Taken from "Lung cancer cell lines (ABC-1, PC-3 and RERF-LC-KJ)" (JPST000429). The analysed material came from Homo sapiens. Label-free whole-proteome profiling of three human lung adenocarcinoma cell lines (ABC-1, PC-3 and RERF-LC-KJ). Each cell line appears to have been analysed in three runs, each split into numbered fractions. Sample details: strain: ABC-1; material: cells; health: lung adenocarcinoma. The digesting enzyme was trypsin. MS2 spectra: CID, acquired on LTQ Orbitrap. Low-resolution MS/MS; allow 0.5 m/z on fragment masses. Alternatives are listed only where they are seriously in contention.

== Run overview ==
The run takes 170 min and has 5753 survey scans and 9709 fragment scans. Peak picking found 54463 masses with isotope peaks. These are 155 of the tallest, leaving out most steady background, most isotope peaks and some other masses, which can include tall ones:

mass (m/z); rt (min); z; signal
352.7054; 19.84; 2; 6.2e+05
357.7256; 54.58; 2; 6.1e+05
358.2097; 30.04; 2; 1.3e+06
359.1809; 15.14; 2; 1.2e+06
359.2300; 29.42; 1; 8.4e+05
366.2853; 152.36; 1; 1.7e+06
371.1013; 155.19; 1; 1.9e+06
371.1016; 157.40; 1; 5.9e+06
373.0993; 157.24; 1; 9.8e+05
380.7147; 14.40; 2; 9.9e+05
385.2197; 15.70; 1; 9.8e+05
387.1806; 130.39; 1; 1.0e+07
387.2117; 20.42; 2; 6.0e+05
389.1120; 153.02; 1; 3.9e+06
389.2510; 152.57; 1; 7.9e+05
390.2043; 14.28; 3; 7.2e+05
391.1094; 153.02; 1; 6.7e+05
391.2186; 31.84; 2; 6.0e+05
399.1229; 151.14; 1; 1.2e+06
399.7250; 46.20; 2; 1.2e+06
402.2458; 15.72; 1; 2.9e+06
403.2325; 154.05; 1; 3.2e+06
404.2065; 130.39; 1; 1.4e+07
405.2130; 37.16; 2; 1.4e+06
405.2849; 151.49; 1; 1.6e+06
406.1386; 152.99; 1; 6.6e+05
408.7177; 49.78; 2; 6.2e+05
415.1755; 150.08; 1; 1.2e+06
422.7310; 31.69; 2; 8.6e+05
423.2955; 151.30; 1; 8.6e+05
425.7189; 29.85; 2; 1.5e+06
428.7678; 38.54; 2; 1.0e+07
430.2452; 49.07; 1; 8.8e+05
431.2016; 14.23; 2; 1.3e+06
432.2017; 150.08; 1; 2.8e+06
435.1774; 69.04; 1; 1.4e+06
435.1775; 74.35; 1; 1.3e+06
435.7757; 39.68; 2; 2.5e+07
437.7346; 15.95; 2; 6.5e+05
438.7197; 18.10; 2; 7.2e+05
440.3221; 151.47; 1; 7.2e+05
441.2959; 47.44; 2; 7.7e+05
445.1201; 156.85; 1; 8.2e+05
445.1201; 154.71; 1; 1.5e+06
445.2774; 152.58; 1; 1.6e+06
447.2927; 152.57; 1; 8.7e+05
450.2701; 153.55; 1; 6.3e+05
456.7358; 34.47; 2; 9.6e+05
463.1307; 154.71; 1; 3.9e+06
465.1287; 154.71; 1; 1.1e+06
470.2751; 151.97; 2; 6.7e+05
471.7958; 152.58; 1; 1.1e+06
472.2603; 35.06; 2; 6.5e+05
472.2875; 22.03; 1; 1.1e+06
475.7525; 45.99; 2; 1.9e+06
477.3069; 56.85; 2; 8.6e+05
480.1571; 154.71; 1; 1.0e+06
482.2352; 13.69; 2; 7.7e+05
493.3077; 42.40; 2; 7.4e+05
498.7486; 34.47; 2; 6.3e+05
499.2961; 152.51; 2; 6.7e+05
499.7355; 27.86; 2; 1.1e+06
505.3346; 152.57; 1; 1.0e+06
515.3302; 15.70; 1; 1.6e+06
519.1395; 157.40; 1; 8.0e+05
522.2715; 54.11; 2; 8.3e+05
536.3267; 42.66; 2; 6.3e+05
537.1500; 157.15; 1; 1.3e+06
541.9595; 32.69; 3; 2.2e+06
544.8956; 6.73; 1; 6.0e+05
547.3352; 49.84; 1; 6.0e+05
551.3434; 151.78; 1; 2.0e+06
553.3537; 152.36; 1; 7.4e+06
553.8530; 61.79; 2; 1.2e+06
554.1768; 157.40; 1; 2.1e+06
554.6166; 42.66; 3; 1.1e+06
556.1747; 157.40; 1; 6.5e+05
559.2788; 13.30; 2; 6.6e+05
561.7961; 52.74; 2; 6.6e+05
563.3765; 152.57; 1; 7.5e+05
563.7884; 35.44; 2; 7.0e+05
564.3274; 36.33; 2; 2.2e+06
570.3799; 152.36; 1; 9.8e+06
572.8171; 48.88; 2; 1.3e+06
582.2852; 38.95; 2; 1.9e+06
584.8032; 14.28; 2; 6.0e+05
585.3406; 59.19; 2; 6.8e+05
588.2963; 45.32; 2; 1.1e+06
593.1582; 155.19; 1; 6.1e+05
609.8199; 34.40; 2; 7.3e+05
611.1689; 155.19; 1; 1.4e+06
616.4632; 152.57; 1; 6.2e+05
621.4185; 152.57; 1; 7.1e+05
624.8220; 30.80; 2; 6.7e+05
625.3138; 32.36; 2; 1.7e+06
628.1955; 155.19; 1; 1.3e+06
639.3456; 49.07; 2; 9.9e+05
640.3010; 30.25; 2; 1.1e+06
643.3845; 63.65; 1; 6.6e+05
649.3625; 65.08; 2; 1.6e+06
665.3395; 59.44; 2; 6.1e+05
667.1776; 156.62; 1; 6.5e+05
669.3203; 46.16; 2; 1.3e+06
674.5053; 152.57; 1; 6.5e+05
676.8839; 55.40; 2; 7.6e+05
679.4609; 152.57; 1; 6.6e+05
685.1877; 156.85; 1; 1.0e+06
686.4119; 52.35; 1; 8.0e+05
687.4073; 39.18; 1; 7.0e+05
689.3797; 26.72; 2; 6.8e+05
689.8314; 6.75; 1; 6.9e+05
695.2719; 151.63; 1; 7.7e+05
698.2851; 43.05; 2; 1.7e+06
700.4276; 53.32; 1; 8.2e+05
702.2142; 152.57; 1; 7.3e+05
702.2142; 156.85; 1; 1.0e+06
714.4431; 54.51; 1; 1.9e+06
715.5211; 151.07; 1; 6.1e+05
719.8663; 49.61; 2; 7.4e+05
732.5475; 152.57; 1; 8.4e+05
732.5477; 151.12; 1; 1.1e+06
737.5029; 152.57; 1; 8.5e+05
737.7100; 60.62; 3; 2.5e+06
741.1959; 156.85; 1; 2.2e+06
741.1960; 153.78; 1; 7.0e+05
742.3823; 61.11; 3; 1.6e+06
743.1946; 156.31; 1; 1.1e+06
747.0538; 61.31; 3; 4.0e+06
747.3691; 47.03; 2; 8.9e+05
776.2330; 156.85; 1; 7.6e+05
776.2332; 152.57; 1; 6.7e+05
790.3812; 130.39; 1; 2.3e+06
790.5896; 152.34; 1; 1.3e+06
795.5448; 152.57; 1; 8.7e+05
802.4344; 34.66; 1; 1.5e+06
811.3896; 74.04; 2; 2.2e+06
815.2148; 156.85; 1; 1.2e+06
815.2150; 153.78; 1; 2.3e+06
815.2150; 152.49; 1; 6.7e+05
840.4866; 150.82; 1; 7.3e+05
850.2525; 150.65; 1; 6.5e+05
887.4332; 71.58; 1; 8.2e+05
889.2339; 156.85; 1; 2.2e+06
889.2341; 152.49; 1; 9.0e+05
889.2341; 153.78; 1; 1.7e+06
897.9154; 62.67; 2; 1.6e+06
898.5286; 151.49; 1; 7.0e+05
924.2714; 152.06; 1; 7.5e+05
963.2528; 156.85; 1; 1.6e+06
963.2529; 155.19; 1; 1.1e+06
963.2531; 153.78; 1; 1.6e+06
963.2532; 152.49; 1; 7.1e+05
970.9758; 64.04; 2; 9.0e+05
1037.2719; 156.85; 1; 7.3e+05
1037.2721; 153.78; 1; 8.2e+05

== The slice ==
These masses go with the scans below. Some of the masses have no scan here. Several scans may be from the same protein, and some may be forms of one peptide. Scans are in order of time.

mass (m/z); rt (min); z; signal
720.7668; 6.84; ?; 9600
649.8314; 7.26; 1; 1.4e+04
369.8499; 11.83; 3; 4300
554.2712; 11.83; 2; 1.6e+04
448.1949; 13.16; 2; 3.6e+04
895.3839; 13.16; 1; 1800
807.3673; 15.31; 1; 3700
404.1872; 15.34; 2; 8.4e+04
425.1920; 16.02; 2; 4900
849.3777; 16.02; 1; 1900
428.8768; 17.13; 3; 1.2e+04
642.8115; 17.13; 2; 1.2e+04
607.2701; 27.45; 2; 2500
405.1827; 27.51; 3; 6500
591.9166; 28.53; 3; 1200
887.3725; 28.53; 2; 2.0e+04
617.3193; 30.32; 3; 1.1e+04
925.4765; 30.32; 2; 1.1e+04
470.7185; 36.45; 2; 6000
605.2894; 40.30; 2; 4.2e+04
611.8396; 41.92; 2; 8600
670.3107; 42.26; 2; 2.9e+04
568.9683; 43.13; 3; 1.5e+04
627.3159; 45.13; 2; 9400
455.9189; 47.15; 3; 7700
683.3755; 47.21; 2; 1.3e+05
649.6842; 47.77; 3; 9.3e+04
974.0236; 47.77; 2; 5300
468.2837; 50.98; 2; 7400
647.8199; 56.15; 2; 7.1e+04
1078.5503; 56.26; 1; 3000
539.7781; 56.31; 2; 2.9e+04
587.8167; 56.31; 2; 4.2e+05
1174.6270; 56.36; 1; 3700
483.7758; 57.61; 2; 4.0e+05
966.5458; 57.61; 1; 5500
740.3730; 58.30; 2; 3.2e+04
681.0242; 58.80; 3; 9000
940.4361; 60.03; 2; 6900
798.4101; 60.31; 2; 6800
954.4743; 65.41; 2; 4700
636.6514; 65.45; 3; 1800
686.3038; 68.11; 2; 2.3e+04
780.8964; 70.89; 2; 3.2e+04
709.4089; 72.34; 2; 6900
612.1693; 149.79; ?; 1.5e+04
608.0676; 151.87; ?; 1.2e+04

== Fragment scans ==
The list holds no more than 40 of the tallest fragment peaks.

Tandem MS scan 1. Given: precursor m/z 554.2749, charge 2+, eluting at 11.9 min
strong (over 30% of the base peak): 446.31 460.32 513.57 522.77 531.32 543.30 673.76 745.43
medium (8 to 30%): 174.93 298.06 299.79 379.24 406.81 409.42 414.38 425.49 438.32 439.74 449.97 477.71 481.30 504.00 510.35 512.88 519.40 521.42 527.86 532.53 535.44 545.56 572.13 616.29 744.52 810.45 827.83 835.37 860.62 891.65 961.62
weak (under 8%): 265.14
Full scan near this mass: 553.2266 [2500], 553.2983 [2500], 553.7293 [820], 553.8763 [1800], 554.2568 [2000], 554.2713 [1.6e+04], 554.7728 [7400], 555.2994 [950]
Candidates:
* TVTSGMAPDTK (confidence 95%)
Source protein: Dynamin-like GTPase OPA1, mitochondrial (OPA1, O60313)
Matched peaks: b5 = 446.31, y4 = 460.32, y10²⁺ = 504.00, y5 = 531.32, p-H2O²⁺ = 545.56, b8 = 745.43, b10 = 961.62

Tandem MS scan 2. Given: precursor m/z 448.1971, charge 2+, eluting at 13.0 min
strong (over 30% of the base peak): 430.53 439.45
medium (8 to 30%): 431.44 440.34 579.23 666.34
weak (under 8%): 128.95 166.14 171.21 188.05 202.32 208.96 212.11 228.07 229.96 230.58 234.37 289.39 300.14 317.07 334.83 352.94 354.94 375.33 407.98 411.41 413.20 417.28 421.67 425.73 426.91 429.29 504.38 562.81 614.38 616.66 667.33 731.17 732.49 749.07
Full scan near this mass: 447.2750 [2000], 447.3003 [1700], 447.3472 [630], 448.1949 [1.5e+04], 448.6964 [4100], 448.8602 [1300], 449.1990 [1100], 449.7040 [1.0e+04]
Candidates:
* DNSGM[Oxidation]IDK (confidence 98%)
Source protein: Programmed cell death protein 6 (PDCD6, O75340)
Matched peaks: b2-H2O = 212.11, b2 = 229.96, b3 = 317.07, y3 = 375.33, p-H2O²⁺ = 439.45, y5 = 579.23, y6 = 666.34, y6 isotope = 667.33, b7 = 749.07

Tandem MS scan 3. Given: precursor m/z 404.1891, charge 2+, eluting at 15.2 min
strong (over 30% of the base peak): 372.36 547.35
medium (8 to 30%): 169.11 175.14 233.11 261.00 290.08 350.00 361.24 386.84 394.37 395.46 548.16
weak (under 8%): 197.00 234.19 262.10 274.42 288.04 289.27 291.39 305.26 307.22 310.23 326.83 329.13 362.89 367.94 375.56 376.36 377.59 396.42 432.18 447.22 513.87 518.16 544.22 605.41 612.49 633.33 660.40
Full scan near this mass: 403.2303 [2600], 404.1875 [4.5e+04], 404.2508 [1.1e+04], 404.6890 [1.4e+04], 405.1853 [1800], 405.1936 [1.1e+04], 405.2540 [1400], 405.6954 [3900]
Candidates:
* M[Oxidation]IDAADR (confidence 99%)
Source protein: ADP-ribosylation factor-like protein 8B (ARL8B, Q9NVJ2)
Matched peaks: y1 = 175.14, a2 = 233.11, y2 = 290.08, y3 = 361.24, p-H2O²⁺ = 395.46, y4 = 432.18, b4 = 447.22, b5 = 518.16, y5 = 547.35, y5 isotope = 548.16, b6 = 633.33, y6 = 660.40

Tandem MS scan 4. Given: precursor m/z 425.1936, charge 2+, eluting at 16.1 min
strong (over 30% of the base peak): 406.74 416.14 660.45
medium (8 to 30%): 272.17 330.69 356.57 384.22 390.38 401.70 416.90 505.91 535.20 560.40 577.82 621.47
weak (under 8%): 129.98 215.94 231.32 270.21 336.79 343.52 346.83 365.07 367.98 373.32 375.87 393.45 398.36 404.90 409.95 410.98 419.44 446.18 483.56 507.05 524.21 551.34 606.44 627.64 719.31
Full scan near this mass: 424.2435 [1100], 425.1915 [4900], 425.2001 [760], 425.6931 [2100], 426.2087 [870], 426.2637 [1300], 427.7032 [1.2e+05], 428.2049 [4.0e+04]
Candidates:
* [Acetyl]-M[Oxidation]ETSAPR (confidence 90%)
Source protein: FUN14 domain-containing protein 2 (FUNDC2, Q9BWH2)
Matched peaks: y2 = 272.17, y6²⁺ = 330.69, p-H2O²⁺ = 416.14, y6 = 660.45

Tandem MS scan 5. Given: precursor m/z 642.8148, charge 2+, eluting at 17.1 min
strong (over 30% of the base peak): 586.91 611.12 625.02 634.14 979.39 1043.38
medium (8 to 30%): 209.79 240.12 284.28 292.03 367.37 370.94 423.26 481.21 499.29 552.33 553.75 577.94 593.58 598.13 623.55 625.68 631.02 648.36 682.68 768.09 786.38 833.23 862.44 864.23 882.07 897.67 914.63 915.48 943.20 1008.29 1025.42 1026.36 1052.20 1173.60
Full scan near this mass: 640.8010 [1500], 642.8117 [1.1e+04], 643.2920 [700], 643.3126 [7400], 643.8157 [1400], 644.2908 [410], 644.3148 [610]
Candidates:
* LKEQYAEM[Oxidation]EK (confidence 99%)
Source protein: Biogenesis of lysosome-related organelles complex 1 subunit 5 (BLOC1S5, Q8TDH9)
Matched peaks: b6²⁺ = 367.37, y3 = 423.26, b4-H2O = 481.21, b4 = 499.29, y4 = 552.33, p-H2O²⁺ = 634.14, y6 = 786.38, b7 = 862.44, y7 = 914.63, y7 isotope = 915.48, y8-H2O = 1025.42, y8-H2O isotope = 1026.36, y8 = 1043.38

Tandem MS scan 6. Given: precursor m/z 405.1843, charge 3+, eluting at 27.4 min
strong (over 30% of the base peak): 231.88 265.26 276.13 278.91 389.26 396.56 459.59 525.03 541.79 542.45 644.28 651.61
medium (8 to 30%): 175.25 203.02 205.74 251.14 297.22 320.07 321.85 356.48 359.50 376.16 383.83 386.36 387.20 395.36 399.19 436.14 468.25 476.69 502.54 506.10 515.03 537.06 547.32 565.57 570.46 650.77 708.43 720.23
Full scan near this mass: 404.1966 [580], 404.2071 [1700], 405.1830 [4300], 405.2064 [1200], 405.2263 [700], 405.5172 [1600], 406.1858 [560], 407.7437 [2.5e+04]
Candidates:
* MASSENGTNFR (confidence 90%)
Source protein: Sal-like protein 1 (SALL1, Q9NSC2)
Matched peaks: y1 = 175.25, b2 = 203.02, p-H2O³⁺ = 399.19, y3 = 436.14, b5 or y9²⁺ = 506.10, y10²⁺ = 541.79, y6 = 708.43

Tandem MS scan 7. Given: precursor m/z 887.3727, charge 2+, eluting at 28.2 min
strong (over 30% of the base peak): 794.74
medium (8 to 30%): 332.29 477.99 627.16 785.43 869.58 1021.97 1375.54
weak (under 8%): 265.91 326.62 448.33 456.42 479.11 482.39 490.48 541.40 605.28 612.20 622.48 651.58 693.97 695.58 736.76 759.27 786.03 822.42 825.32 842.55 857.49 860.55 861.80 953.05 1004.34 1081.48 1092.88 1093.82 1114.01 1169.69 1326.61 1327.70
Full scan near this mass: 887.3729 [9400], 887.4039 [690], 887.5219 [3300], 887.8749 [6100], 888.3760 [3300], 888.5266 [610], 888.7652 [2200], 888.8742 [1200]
Candidates:
* ADPDGPEAQAEAC[+71.0371]SGER (confidence 90%)
Source protein: H/ACA ribonucleoprotein complex subunit 2 (NHP2, Q9NX24)
Matched peaks: y4 = 448.33, b5 = 456.42, y5-NH3 = 605.28, y5 = 622.48, y15-H2O²⁺ = 785.43, y15²⁺ = 794.74, y7 = 822.42, b11 = 1081.48, b13 = 1326.61, y13 = 1375.54

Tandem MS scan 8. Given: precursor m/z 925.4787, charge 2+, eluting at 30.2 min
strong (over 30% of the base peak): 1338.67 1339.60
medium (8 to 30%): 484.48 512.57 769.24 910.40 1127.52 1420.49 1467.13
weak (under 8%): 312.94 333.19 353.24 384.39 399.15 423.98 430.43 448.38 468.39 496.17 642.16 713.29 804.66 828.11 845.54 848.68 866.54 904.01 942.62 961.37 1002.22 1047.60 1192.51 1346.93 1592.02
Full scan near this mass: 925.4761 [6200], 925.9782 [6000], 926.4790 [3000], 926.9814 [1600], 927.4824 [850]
Candidates:
* AGLAAQPPAASQGAQTPGEK (confidence 90%)
Source protein: SAYSvFN domain-containing protein 1 (SAYSD1, Q9NPB0)
Matched peaks: y3 = 333.19, y4 = 430.43, a6 = 484.48, b6 = 512.57, y6-NH3 = 642.16, y7-NH3 = 713.29, y16²⁺ or y8-H2O = 769.24, b10 = 848.68, y12-NH3 = 1127.52, y14 = 1338.67, y14 isotope = 1339.60, b16 = 1420.49

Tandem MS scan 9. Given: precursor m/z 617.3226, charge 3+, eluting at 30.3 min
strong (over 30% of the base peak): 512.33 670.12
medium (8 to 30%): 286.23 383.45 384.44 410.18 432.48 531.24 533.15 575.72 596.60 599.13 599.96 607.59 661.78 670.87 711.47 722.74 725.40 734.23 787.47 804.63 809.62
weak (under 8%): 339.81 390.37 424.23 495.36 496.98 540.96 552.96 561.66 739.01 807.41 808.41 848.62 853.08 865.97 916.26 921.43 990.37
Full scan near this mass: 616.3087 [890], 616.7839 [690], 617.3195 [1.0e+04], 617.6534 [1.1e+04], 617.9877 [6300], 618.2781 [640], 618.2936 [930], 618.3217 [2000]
Candidates:
* AGLAAQPPAASQGAQTPGEK (confidence 90%)
Source protein: SAYSvFN domain-containing protein 1 (SAYSD1, Q9NPB0)
Matched peaks: b6-NH3 = 495.36, b6 = 512.33, y5 = 531.24, b14²⁺ = 596.60, y14²⁺ = 670.12, y15²⁺ = 734.23, y8 = 787.47, b10 = 848.62

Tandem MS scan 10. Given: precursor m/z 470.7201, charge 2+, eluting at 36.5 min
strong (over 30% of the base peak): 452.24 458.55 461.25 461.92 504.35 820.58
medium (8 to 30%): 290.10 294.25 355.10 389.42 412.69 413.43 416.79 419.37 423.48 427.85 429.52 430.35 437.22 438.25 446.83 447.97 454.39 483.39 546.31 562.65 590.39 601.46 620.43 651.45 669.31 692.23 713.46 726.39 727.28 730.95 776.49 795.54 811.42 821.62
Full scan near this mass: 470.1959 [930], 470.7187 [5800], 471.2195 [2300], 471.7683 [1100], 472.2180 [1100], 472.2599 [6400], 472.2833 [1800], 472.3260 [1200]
Candidates:
* C[+71.0371]DFPIM[+15.9949]K (confidence 90%)
Source protein: Lactoylglutathione lyase (GLO1, Q04760)
Matched peaks: b2 = 290.10, y2 = 294.25, b3 = 437.22, p-H2O²⁺ = 461.92, y4 = 504.35, y5 = 651.45

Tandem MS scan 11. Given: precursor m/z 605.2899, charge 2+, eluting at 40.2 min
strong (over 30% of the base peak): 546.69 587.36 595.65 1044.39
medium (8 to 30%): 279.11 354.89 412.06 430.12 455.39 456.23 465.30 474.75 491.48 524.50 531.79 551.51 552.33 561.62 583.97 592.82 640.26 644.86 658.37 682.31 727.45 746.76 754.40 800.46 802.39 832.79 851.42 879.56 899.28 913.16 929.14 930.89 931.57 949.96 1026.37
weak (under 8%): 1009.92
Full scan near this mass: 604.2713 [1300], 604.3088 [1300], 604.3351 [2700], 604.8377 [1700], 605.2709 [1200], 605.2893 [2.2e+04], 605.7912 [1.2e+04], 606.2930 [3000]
Candidates:
* IIGATDSSGELM[Oxidation] (confidence 99%)
Source protein: Chromobox protein homolog 3 (CBX3, Q13185) (or a close relative)
Matched peaks: y2 = 279.11, b5 = 456.23, y4 = 465.30, b7-H2O = 640.26, b7 = 658.37, b8-H2O = 727.45, y7 = 754.40, b9 = 802.39, b10 = 931.57, b11 = 1044.39

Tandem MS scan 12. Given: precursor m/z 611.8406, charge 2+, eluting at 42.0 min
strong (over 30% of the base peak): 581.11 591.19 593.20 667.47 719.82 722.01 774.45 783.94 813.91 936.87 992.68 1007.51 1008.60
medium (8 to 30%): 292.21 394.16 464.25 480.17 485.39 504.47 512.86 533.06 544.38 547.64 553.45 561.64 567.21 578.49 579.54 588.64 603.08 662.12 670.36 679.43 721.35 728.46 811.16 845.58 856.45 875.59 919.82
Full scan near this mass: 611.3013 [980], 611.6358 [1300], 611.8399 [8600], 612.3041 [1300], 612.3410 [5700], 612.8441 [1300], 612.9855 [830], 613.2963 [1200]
Candidates:
* SKAEEVVSFVK (confidence 90%)
Source protein: FUN14 domain-containing protein 2 (FUNDC2, Q9BWH2)
Matched peaks: y4 = 480.17, y9²⁺ = 504.47, p-H2O²⁺ = 603.08, y8 = 936.87, y9 = 1007.51, y9 isotope = 1008.60

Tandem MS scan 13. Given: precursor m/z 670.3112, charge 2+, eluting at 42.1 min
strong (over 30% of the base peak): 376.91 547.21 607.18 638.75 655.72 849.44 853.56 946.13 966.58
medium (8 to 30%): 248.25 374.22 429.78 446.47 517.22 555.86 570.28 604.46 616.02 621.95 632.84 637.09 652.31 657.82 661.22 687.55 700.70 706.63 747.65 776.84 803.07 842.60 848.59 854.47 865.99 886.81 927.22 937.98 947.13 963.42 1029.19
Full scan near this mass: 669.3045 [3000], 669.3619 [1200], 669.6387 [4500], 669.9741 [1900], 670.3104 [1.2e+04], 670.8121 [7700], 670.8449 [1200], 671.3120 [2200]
Candidates:
* PM[Oxidation]EIFVDDETK (confidence 99%)
Source protein: Spliceosome RNA helicase DDX39B (DDX39B, Q13838)
Matched peaks: y2 = 248.25, b3 = 374.22, y5 = 607.18, y10²⁺ = 621.95, p-H2O²⁺ = 661.22, y6 = 706.63, b7 = 848.59, y7 = 853.56, y7 isotope = 854.47, b8 = 963.42, y8 = 966.58

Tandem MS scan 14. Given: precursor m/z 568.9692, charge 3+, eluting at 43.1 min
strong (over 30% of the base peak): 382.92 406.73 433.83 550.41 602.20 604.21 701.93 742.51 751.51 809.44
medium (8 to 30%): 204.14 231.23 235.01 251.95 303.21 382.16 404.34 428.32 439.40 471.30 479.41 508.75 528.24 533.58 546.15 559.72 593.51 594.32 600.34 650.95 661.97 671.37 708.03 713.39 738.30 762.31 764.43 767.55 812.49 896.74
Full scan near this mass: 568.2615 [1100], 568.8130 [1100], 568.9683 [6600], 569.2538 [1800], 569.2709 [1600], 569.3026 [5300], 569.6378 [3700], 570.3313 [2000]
Candidates:
* KDQVELVENM[Oxidation]VTVGK (confidence 99%)
Source protein: Adenosine 5'-monophosphoramidase HINT3 (HINT3, Q9NQE9)
Matched peaks: y2 = 204.14, y3 = 303.21, y7²⁺ = 382.92, y4 = 404.34, b7²⁺ = 406.73, b4 or b8²⁺ = 471.30, b9²⁺ = 528.24, b5 = 600.34, b10²⁺ = 602.20, b12²⁺ = 701.93, b6 = 713.39, b13-H2O²⁺ = 742.51, b13²⁺ = 751.51, y7 = 764.43, b7 = 812.49

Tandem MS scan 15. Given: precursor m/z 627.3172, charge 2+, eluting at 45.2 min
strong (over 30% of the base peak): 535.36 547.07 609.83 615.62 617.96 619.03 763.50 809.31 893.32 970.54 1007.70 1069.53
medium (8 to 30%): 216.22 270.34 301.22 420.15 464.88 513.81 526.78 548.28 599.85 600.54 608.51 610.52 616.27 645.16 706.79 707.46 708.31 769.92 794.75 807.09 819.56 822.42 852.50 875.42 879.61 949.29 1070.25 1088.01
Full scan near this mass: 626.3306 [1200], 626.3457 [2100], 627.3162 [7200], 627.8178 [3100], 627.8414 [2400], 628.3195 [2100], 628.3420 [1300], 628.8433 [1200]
Relative to scan 3, the neutral mass is about 446.26 Da heavier. Recurring here: scan 3's y5. Moved by the same mass: that scan's b4 to 893.32 (b8 here), y3 to 807.09 (y7 here).
Candidates:
* AIVYM[Oxidation]IDAADR (confidence 99%)
Source protein: ADP-ribosylation factor-like protein 8B (ARL8B, Q9NVJ2)
Matched peaks: y9²⁺ = 535.36, y5 = 547.07, p-H2O²⁺ = 617.96, b6 = 707.46, y7 = 807.09, b7 = 822.42, b8-H2O = 875.42, b8 = 893.32, y8 = 970.54, y9 = 1069.53

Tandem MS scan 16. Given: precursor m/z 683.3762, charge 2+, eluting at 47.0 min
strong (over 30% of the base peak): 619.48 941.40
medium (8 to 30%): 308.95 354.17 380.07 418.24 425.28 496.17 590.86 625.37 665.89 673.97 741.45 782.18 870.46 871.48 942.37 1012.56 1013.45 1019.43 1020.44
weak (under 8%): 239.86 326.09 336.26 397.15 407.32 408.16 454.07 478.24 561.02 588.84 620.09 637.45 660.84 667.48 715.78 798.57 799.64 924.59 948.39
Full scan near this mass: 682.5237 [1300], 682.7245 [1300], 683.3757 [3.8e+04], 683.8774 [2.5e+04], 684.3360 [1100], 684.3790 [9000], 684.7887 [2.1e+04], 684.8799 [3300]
Candidates:
* AGGPAAAEPLLAAEK (confidence 99%)
Source protein: Vesicle transport protein SFT2C (SFT2D3, Q587I9)
Matched peaks: a5 = 326.09, b5-H2O = 336.26, b5 = 354.17, a6 = 397.15, b6-H2O = 407.32, y4 = 418.24, b6 = 425.28, b7-H2O = 478.24, b7 = 496.17, y12²⁺ = 590.86, y13²⁺ = 619.48, b8 = 625.37, y7 = 741.45, y8 = 870.46, y9-NH3 = 924.59, y9 = 941.40, y9 isotope = 942.37, b11 = 948.39, y10 = 1012.56, b12 = 1019.43

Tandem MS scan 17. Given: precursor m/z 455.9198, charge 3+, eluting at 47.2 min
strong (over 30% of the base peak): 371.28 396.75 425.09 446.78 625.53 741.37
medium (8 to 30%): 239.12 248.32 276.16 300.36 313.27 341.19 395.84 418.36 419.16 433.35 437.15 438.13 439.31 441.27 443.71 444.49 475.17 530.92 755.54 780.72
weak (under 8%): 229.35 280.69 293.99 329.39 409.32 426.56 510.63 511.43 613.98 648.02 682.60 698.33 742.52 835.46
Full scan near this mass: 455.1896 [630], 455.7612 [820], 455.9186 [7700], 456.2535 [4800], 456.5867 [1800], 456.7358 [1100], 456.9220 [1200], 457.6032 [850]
Candidates:
* AGGPAAAEPLLAAEK (confidence 90%)
Source protein: Vesicle transport protein SFT2C (SFT2D3, Q587I9)
Matched peaks: y2 = 276.16, b8²⁺ = 313.27, y7²⁺ = 371.28, b10-H2O²⁺ = 409.32, b10²⁺ or y4 = 418.36, b6 = 425.09, b11²⁺ = 475.17, y14²⁺ = 648.02, y7 = 741.37, y7 isotope = 742.52, b10 = 835.46

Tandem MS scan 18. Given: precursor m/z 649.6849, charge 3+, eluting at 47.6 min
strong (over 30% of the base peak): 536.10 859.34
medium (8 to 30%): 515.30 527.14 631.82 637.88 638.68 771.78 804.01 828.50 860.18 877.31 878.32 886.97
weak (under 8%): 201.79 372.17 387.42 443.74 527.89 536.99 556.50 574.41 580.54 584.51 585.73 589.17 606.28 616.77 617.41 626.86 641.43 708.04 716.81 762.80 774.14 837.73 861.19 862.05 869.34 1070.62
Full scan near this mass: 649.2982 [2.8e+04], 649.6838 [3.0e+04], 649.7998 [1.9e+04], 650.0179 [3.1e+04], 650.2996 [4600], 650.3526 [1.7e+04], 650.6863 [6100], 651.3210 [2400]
Candidates:
* EVLGEHIVPSDQQQIVR (confidence 99%)
Source protein: Probable RNA-binding protein EIF1AD (EIF1AD, Q8N9N8)
Matched peaks: y3 = 387.42, y7²⁺ = 443.74, y4 = 515.30, y9-H2O²⁺ or y9-NH3²⁺ = 527.14, y9²⁺ or y14³⁺ = 536.10, b13²⁺ = 716.81, b15-H2O²⁺ = 828.50, b15²⁺ = 837.73, y7-NH3 = 869.34, b8 = 877.31, b16-H2O²⁺ or b16-NH3²⁺ = 878.32, b16²⁺ = 886.97, y9 = 1070.62

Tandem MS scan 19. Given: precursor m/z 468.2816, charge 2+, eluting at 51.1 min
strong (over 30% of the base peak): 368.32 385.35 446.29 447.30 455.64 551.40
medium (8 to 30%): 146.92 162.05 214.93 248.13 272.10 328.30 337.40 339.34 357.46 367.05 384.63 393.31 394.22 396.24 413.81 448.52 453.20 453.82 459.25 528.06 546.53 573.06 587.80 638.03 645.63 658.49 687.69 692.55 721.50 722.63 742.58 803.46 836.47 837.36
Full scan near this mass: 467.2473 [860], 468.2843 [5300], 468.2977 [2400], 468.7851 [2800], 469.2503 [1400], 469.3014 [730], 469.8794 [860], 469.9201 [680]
Candidates:
* VDGLPPLPK (confidence 90%)
Source protein: Protein FAM89A (FAM89A, Q96GI7)
Matched peaks: b3 = 272.10, y3-H2O = 339.34, y3 = 357.46, b4 = 385.35, p-H2O²⁺ = 459.25, y5 = 551.40, b7 = 692.55, y7 = 721.50, y8 = 836.47

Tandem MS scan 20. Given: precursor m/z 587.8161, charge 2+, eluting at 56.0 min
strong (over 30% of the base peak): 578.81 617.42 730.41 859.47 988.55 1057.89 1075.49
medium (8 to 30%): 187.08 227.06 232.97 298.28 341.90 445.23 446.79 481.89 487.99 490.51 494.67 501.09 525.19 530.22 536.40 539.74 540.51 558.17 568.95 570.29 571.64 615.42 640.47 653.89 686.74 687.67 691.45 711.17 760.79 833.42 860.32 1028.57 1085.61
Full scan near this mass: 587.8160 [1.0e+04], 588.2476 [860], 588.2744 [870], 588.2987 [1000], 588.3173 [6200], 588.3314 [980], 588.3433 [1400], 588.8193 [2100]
Candidates:
* VSEEIEDIIK (confidence 99%)
Source protein: Gamma-glutamylcyclotransferase (GGCT, O75223)
Matched peaks: b2 = 187.08, b3-H2O = 298.28, b4 = 445.23, y8²⁺ = 494.67, b5 = 558.17, p-H2O²⁺ = 578.81, y5 = 617.42, y6 = 730.41, y7 = 859.47, y7 isotope = 860.32, y8 = 988.55, b9 = 1028.57, y9 = 1075.49

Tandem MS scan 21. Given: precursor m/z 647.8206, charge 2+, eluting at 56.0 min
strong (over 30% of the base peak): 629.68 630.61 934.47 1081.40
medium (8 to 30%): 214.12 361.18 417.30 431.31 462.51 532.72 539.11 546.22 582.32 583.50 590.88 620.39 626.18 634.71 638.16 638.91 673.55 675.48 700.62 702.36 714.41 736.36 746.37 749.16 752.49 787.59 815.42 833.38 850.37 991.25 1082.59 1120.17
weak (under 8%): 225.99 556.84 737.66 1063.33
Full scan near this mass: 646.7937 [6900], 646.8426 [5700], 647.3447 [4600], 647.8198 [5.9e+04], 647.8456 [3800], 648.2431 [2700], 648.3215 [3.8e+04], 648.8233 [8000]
Candidates:
* NVFTSAEELER (confidence 99%)
Source protein: Protein eva-1 homolog A (EVA1A, Q9H8M9) (or a close relative)
Matched peaks: b2 = 214.12, b3 = 361.18, y3 = 417.30, y4 = 546.22, y10²⁺ = 590.88, b6 = 620.39, p-H2O²⁺ = 638.91, y5 = 675.48, y6 = 746.37, b7 = 749.16, y7-H2O = 815.42, y7 = 833.38, a8 = 850.37, y8 = 934.47, y9-H2O = 1063.33, y9 = 1081.40, y9 isotope = 1082.59

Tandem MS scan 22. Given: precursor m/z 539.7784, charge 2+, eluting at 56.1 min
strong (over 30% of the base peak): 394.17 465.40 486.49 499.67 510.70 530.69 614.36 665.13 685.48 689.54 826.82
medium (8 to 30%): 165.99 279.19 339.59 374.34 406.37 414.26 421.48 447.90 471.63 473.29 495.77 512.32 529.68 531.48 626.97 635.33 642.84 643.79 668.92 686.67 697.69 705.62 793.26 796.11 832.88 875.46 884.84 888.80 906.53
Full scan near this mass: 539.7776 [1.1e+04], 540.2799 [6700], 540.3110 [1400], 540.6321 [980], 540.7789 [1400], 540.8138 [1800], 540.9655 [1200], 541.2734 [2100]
Candidates:
* AITGASLADIM[Oxidation] (confidence 99%)
Source protein: Large ribosomal subunit protein eL24 (RPL24, P83731)
Matched peaks: y1 = 165.99, y2 = 279.19, y3 = 394.17, b5 = 414.26, y4 = 465.40, a6 = 473.29, p-H2O²⁺ = 530.69, b7 = 614.36, b8 = 685.48, b8 isotope = 686.67, y8 = 793.26

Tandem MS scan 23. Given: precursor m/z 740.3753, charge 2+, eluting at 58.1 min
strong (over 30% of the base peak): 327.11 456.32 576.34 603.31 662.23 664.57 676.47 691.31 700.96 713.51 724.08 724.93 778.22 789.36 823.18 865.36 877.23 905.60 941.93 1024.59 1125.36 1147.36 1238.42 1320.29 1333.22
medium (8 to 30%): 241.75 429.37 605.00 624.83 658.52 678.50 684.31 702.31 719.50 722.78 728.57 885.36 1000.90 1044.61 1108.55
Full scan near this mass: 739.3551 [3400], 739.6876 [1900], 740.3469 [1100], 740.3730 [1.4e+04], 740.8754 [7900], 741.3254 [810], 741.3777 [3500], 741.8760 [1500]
Candidates:
* GLAITFVSDENDAK (confidence 99%)
Source protein: Spliceosome RNA helicase DDX39B (DDX39B, Q13838) (or a close relative)
Matched peaks: b5 = 456.32, y5 = 576.34, b6 = 603.31, b7-H2O = 684.31, y6 = 691.31, b7 = 702.31, y7 = 778.22, b8 = 789.36, y8 = 877.23, y9 = 1024.59, y10 = 1125.36, b11 = 1147.36, y11 = 1238.42

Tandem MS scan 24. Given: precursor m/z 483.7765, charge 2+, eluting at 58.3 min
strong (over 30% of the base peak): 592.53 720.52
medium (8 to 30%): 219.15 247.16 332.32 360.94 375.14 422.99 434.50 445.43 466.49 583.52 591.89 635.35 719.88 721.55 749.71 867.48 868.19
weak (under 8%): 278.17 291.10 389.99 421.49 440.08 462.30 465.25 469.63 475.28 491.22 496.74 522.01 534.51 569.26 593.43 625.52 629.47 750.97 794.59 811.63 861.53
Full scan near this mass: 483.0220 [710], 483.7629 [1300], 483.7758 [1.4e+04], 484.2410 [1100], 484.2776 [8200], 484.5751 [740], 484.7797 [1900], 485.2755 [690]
Candidates:
* VFQFLNAK (confidence 99%)
Source protein: Large ribosomal subunit protein eL24 (RPL24, P83731)
Matched peaks: a2 = 219.15, b2 = 247.16, y3 = 332.32, y6²⁺ = 360.94, b3 = 375.14, y7²⁺ = 434.50, y4 = 445.43, y5 = 592.53, y5 isotope = 593.43, b5 = 635.35, y6 = 720.52, y6 isotope = 721.55, y7 = 867.48

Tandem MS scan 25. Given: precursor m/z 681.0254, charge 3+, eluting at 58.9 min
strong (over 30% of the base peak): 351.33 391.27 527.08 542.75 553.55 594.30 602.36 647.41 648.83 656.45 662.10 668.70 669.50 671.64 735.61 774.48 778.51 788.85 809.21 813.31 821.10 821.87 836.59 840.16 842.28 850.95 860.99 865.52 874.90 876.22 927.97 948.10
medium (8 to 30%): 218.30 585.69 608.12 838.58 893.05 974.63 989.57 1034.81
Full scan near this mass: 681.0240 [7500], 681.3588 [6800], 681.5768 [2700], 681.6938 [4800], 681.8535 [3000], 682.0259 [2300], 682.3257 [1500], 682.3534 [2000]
Candidates: unassigned

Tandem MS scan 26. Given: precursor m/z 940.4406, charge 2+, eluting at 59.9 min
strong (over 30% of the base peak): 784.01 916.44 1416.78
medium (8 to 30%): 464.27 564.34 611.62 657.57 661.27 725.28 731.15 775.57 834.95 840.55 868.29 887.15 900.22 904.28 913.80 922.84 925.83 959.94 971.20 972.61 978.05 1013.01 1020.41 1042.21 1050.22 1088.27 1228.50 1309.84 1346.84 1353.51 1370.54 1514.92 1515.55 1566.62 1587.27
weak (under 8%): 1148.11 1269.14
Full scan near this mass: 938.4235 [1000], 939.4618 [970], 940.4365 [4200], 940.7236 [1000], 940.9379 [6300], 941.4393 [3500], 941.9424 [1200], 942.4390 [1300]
Candidates:
* [+42.0106]-AAEPVEDNC[+71.0371]INFVAM[+15.9949]K (confidence 90%)
Source protein: Interleukin-18 (IL18, Q14116)
Matched peaks: y4 = 464.27, y6 = 725.28, y13²⁺ = 784.01, b8 = 868.29, b9 = 1042.21, y11-NH3 = 1353.51, y11 = 1370.54, b12 = 1416.78, b13 = 1515.55, y13 = 1566.62

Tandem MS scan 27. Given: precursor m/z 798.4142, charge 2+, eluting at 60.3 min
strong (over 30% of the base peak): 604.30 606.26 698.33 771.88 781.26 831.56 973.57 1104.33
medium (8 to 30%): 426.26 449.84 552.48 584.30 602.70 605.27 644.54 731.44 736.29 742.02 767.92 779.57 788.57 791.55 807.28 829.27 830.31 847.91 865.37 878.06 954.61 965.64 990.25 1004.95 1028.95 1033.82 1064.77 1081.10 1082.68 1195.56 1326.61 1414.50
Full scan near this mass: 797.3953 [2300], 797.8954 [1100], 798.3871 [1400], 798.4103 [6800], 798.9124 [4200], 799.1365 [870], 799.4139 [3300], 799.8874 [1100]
Candidates:
* ILAAYSFVSENPER (confidence 99%)
Source protein: Protein eva-1 homolog A (EVA1A, Q9H8M9)
Matched peaks: y5 = 644.54, y6 = 731.44, y13²⁺ = 742.02, b8 = 865.37, y9 = 1064.77, b11 = 1195.56

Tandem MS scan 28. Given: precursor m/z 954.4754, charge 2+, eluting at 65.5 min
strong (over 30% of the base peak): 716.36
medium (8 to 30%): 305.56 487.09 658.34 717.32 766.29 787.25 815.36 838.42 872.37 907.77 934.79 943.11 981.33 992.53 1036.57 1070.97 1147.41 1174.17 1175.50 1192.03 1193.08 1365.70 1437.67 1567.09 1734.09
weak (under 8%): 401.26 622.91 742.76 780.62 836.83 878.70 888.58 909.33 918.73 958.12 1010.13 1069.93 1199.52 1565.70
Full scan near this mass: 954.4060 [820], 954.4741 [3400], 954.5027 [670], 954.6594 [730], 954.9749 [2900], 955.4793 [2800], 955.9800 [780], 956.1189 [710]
Candidates:
* LSYC[+71.0371]GGGEALAVPFEPAR (confidence 90%)
Source protein: UPF0598 protein C8orf82 (C8orf82, Q6P1X6)
Matched peaks: y6 = 716.36, y6 isotope = 717.32, y7 = 815.36, b8 = 838.42, b9 = 909.33, y11 = 1199.52, b15 = 1565.70, b17 = 1734.09

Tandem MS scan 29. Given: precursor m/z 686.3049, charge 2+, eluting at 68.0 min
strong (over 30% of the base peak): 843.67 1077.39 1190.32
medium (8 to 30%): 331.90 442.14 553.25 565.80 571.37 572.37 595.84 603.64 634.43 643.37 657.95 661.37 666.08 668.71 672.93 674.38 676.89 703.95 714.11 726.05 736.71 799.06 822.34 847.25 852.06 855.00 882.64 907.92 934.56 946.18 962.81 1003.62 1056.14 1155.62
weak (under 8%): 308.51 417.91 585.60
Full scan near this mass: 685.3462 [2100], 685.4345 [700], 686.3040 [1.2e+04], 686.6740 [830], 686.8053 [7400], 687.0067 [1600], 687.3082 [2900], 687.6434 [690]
Candidates:
* DVTGPDEESFLY (confidence 99%)
Source protein: Gamma-glutamylcyclotransferase (GGCT, O75223)
Matched peaks: y3 = 442.14, y5 = 657.95, b7 = 714.11, y9 = 1056.14, b10 = 1077.39, b11 = 1190.32

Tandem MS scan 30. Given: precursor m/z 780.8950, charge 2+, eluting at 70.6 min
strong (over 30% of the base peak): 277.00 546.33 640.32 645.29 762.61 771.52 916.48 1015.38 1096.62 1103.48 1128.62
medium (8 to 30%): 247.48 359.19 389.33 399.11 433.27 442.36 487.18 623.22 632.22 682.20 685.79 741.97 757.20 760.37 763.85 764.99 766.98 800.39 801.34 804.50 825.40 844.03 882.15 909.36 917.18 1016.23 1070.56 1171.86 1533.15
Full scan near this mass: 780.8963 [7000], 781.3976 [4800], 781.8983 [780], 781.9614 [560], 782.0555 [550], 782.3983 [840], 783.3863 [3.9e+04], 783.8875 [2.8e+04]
Candidates:
* GDFLIVDPIEEGEK (confidence 90%)
Source protein: Probable RNA-binding protein EIF1AD (EIF1AD, Q8N9N8)
Matched peaks: b4 = 433.27, b5 = 546.33, b6 = 645.29, b7 = 760.37, p-H2O²⁺ = 771.52, y8 = 916.48, y9 = 1015.38, y9 isotope = 1016.23, y10 = 1128.62

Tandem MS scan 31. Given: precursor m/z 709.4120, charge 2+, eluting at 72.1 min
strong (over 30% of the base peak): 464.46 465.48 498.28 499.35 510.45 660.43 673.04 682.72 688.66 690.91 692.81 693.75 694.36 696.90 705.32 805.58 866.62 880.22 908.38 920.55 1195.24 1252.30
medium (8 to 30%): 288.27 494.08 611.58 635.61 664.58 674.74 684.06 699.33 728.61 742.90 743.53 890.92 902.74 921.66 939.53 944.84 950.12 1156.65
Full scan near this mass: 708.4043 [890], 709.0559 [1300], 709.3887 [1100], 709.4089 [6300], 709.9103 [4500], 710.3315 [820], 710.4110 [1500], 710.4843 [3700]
Candidates:
* GPLELPSIIPPER (confidence 90%)
Source protein: Transmembrane protein 92 (TMEM92, Q6UXU6)
Matched peaks: y4 = 498.28, b5 = 510.45, y5 = 611.58, b7 = 694.36, b9-H2O = 902.74, y8 = 908.38, b9 = 920.55, b9 isotope = 921.66

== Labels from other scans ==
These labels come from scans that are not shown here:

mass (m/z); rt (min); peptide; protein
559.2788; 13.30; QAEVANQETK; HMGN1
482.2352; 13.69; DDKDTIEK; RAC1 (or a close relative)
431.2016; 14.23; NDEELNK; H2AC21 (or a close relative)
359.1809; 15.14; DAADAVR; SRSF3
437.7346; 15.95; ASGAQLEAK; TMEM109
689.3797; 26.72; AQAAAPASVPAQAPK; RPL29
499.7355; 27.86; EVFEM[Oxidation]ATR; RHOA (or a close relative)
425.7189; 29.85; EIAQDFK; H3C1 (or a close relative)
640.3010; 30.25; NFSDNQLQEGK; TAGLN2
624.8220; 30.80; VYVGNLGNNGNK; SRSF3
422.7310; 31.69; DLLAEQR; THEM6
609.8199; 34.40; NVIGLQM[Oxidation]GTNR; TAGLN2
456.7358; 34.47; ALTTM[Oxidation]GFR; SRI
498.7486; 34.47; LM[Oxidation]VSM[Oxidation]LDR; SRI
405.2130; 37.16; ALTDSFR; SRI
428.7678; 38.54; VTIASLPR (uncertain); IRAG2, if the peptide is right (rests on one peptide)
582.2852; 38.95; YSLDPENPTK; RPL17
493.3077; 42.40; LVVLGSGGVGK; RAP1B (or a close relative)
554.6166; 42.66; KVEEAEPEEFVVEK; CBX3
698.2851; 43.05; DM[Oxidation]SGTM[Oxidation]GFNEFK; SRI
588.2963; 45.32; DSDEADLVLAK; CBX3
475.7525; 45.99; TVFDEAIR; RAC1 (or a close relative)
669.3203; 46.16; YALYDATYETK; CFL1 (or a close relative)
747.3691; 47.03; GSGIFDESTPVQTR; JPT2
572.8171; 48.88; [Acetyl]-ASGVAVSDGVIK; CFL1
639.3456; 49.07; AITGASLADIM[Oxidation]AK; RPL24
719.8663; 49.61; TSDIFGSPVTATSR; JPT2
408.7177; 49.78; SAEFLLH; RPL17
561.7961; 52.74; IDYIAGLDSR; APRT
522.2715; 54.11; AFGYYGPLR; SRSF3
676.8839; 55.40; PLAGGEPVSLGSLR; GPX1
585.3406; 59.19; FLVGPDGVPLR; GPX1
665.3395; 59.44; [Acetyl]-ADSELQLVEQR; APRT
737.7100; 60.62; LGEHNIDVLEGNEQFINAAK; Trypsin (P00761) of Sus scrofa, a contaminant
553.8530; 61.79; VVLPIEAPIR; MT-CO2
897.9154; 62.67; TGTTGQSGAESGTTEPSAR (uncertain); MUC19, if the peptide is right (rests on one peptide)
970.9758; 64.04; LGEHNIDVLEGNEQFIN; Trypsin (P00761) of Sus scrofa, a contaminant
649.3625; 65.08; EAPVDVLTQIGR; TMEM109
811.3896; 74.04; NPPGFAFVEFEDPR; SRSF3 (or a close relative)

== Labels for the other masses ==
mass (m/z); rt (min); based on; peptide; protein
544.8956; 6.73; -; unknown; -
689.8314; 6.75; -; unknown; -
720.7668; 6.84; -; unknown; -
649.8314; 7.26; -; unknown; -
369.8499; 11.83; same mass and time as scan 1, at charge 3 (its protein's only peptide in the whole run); TVTSGMAPDTK; OPA1 (rests on one peptide)
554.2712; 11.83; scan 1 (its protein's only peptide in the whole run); TVTSGMAPDTK; OPA1 (rests on one peptide)
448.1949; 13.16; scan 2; DNSGM[Oxidation]IDK; PDCD6
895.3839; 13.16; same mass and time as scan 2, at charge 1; DNSGM[Oxidation]IDK; PDCD6
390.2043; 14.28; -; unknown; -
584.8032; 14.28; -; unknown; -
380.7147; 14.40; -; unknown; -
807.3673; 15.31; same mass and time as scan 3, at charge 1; M[Oxidation]IDAADR; ARL8B
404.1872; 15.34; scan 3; M[Oxidation]IDAADR; ARL8B
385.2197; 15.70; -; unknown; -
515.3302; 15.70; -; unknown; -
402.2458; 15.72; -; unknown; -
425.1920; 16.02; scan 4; [Acetyl]-M[Oxidation]ETSAPR; FUNDC2
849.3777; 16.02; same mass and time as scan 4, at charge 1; [Acetyl]-M[Oxidation]ETSAPR; FUNDC2
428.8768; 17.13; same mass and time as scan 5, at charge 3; LKEQYAEM[Oxidation]EK; BLOC1S5
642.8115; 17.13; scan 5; LKEQYAEM[Oxidation]EK; BLOC1S5
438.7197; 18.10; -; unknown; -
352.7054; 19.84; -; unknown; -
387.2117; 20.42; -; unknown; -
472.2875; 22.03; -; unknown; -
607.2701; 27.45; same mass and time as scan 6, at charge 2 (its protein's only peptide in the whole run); MASSENGTNFR; SALL1 (rests on one peptide)
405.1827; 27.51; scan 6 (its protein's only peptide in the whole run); MASSENGTNFR; SALL1 (rests on one peptide)
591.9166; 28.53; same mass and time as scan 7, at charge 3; ADPDGPEAQAEAC[+71.0371]SGER; NHP2
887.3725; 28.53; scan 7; ADPDGPEAQAEAC[+71.0371]SGER; NHP2
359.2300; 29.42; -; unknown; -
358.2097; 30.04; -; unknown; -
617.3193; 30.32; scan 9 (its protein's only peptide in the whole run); AGLAAQPPAASQGAQTPGEK; SAYSD1 (rests on one peptide)
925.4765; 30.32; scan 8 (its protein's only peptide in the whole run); AGLAAQPPAASQGAQTPGEK; SAYSD1 (rests on one peptide)
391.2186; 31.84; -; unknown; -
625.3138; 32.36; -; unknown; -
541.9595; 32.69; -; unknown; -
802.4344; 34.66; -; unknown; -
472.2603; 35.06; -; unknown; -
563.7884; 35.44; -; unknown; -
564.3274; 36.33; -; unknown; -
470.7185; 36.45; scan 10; C[+71.0371]DFPIM[+15.9949]K; GLO1
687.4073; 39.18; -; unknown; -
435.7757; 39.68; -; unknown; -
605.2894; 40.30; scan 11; IIGATDSSGELM[Oxidation]; CBX3 (or a close relative)
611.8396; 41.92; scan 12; SKAEEVVSFVK; FUNDC2
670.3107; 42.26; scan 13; PM[Oxidation]EIFVDDETK; DDX39B
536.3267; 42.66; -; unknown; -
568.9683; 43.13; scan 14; KDQVELVENM[Oxidation]VTVGK; HINT3
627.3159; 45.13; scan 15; AIVYM[Oxidation]IDAADR; ARL8B
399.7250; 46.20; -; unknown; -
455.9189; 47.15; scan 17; AGGPAAAEPLLAAEK; SFT2D3
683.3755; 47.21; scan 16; AGGPAAAEPLLAAEK; SFT2D3
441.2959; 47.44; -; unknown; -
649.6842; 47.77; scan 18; EVLGEHIVPSDQQQIVR; EIF1AD
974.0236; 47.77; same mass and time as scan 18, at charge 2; EVLGEHIVPSDQQQIVR; EIF1AD
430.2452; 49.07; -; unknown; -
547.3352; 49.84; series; likely an ethoxylated polymer, one of a series with steps of C2H4O; -
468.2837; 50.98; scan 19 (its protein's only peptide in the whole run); VDGLPPLPK; FAM89A (rests on one peptide)
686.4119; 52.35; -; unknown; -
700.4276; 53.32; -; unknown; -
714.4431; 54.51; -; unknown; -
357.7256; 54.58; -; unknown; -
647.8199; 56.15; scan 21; NVFTSAEELER; EVA1A (or a close relative)
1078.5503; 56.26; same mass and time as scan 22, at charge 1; AITGASLADIM[Oxidation]; RPL24
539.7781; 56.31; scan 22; AITGASLADIM[Oxidation]; RPL24
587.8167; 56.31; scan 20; VSEEIEDIIK; GGCT
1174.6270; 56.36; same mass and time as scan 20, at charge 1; VSEEIEDIIK; GGCT
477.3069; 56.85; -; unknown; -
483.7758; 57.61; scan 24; VFQFLNAK; RPL24
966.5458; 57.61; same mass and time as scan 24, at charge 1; VFQFLNAK; RPL24
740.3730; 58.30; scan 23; GLAITFVSDENDAK; DDX39B (or a close relative)
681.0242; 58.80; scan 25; unknown; -
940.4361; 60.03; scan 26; [+42.0106]-AAEPVEDNC[+71.0371]INFVAM[+15.9949]K; IL18
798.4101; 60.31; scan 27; ILAAYSFVSENPER; EVA1A
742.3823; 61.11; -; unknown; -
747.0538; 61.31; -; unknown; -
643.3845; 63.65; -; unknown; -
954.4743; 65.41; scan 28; LSYC[+71.0371]GGGEALAVPFEPAR; C8orf82
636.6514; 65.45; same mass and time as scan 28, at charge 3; LSYC[+71.0371]GGGEALAVPFEPAR; C8orf82
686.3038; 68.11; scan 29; DVTGPDEESFLY; GGCT
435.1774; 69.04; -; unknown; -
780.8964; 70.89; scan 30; GDFLIVDPIEEGEK; EIF1AD
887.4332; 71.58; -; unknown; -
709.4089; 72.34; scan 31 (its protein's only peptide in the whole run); GPLELPSIIPPER; TMEM92 (rests on one peptide)
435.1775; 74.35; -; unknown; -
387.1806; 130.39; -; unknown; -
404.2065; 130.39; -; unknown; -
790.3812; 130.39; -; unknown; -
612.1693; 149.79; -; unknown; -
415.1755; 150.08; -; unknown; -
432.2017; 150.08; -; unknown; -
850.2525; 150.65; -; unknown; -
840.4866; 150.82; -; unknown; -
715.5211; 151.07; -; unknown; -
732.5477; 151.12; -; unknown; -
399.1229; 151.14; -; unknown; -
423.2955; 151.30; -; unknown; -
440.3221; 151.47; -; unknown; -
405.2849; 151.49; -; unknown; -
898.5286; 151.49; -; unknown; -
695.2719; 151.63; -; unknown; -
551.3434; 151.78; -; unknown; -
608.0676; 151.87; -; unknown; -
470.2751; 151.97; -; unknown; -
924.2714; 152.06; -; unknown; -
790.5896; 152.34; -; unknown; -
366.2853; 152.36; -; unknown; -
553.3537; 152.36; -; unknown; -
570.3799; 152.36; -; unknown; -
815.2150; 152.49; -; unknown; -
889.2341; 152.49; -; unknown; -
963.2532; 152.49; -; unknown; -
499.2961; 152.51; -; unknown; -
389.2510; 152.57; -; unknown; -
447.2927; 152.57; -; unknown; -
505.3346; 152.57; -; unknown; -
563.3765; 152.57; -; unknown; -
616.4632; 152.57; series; likely an ethoxylated polymer, one of a series with steps of C2H4O; -
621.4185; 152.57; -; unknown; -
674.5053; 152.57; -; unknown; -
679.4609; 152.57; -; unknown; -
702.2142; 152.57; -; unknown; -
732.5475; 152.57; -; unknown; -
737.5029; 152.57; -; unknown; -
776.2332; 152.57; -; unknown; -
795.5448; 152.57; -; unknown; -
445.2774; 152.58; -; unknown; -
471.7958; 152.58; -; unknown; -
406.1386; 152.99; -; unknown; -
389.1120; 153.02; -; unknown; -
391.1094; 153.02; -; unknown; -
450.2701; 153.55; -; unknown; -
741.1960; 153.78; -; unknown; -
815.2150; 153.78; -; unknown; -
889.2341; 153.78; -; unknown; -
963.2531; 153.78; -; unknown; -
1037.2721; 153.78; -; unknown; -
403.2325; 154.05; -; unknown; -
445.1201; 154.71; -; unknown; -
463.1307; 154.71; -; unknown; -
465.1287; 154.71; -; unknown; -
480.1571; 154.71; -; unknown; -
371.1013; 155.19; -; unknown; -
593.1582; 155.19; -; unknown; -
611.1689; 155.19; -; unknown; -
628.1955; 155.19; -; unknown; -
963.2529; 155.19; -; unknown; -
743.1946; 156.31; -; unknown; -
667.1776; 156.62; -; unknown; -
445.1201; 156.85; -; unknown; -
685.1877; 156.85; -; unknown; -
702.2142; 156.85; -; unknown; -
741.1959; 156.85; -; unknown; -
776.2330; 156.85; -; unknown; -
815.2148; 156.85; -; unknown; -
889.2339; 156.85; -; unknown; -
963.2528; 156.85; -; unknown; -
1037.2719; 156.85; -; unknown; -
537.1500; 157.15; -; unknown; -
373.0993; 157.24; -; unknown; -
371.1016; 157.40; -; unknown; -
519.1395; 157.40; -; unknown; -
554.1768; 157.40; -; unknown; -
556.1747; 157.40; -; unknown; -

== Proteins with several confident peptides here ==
- Scans 3 and 15: 2 peptides of ADP-ribosylation factor-like protein 8B (ARL8B, Q9NVJ2). These scans cover residues 91-101 of its 186 residues.
- Scans 4 and 12: 2 peptides of FUN14 domain-containing protein 2 (FUNDC2, Q9BWH2). These scans cover residues 1-7 and 160-170 of its 189 residues.
- Scans 13 and 23: 2 peptides of Spliceosome RNA helicase DDX39B (DDX39B, Q13838). These scans cover residues 246-256 and 385-398 of its 428 residues. 1 of the peptides could also come from a close relative.
- Scans 18 and 30: 2 peptides of Probable RNA-binding protein EIF1AD (EIF1AD, Q8N9N8). These scans cover residues 13-29 and 66-79 of its 165 residues.
- Scans 20 and 29: 2 peptides of Gamma-glutamylcyclotransferase (GGCT, O75223). These scans cover residues 8-19 and 172-181 of its 188 residues.
- Scans 21 and 27: 2 peptides of Protein eva-1 homolog A (EVA1A, Q9H8M9). These scans cover residues 20-33 and 110-120 of its 152 residues. 1 of the peptides could also come from a close relative.
- Scans 22 and 24: 2 peptides of Large ribosomal subunit protein eL24 (RPL24, P83731). These scans cover residues 28-35 and 81-91 of its 157 residues.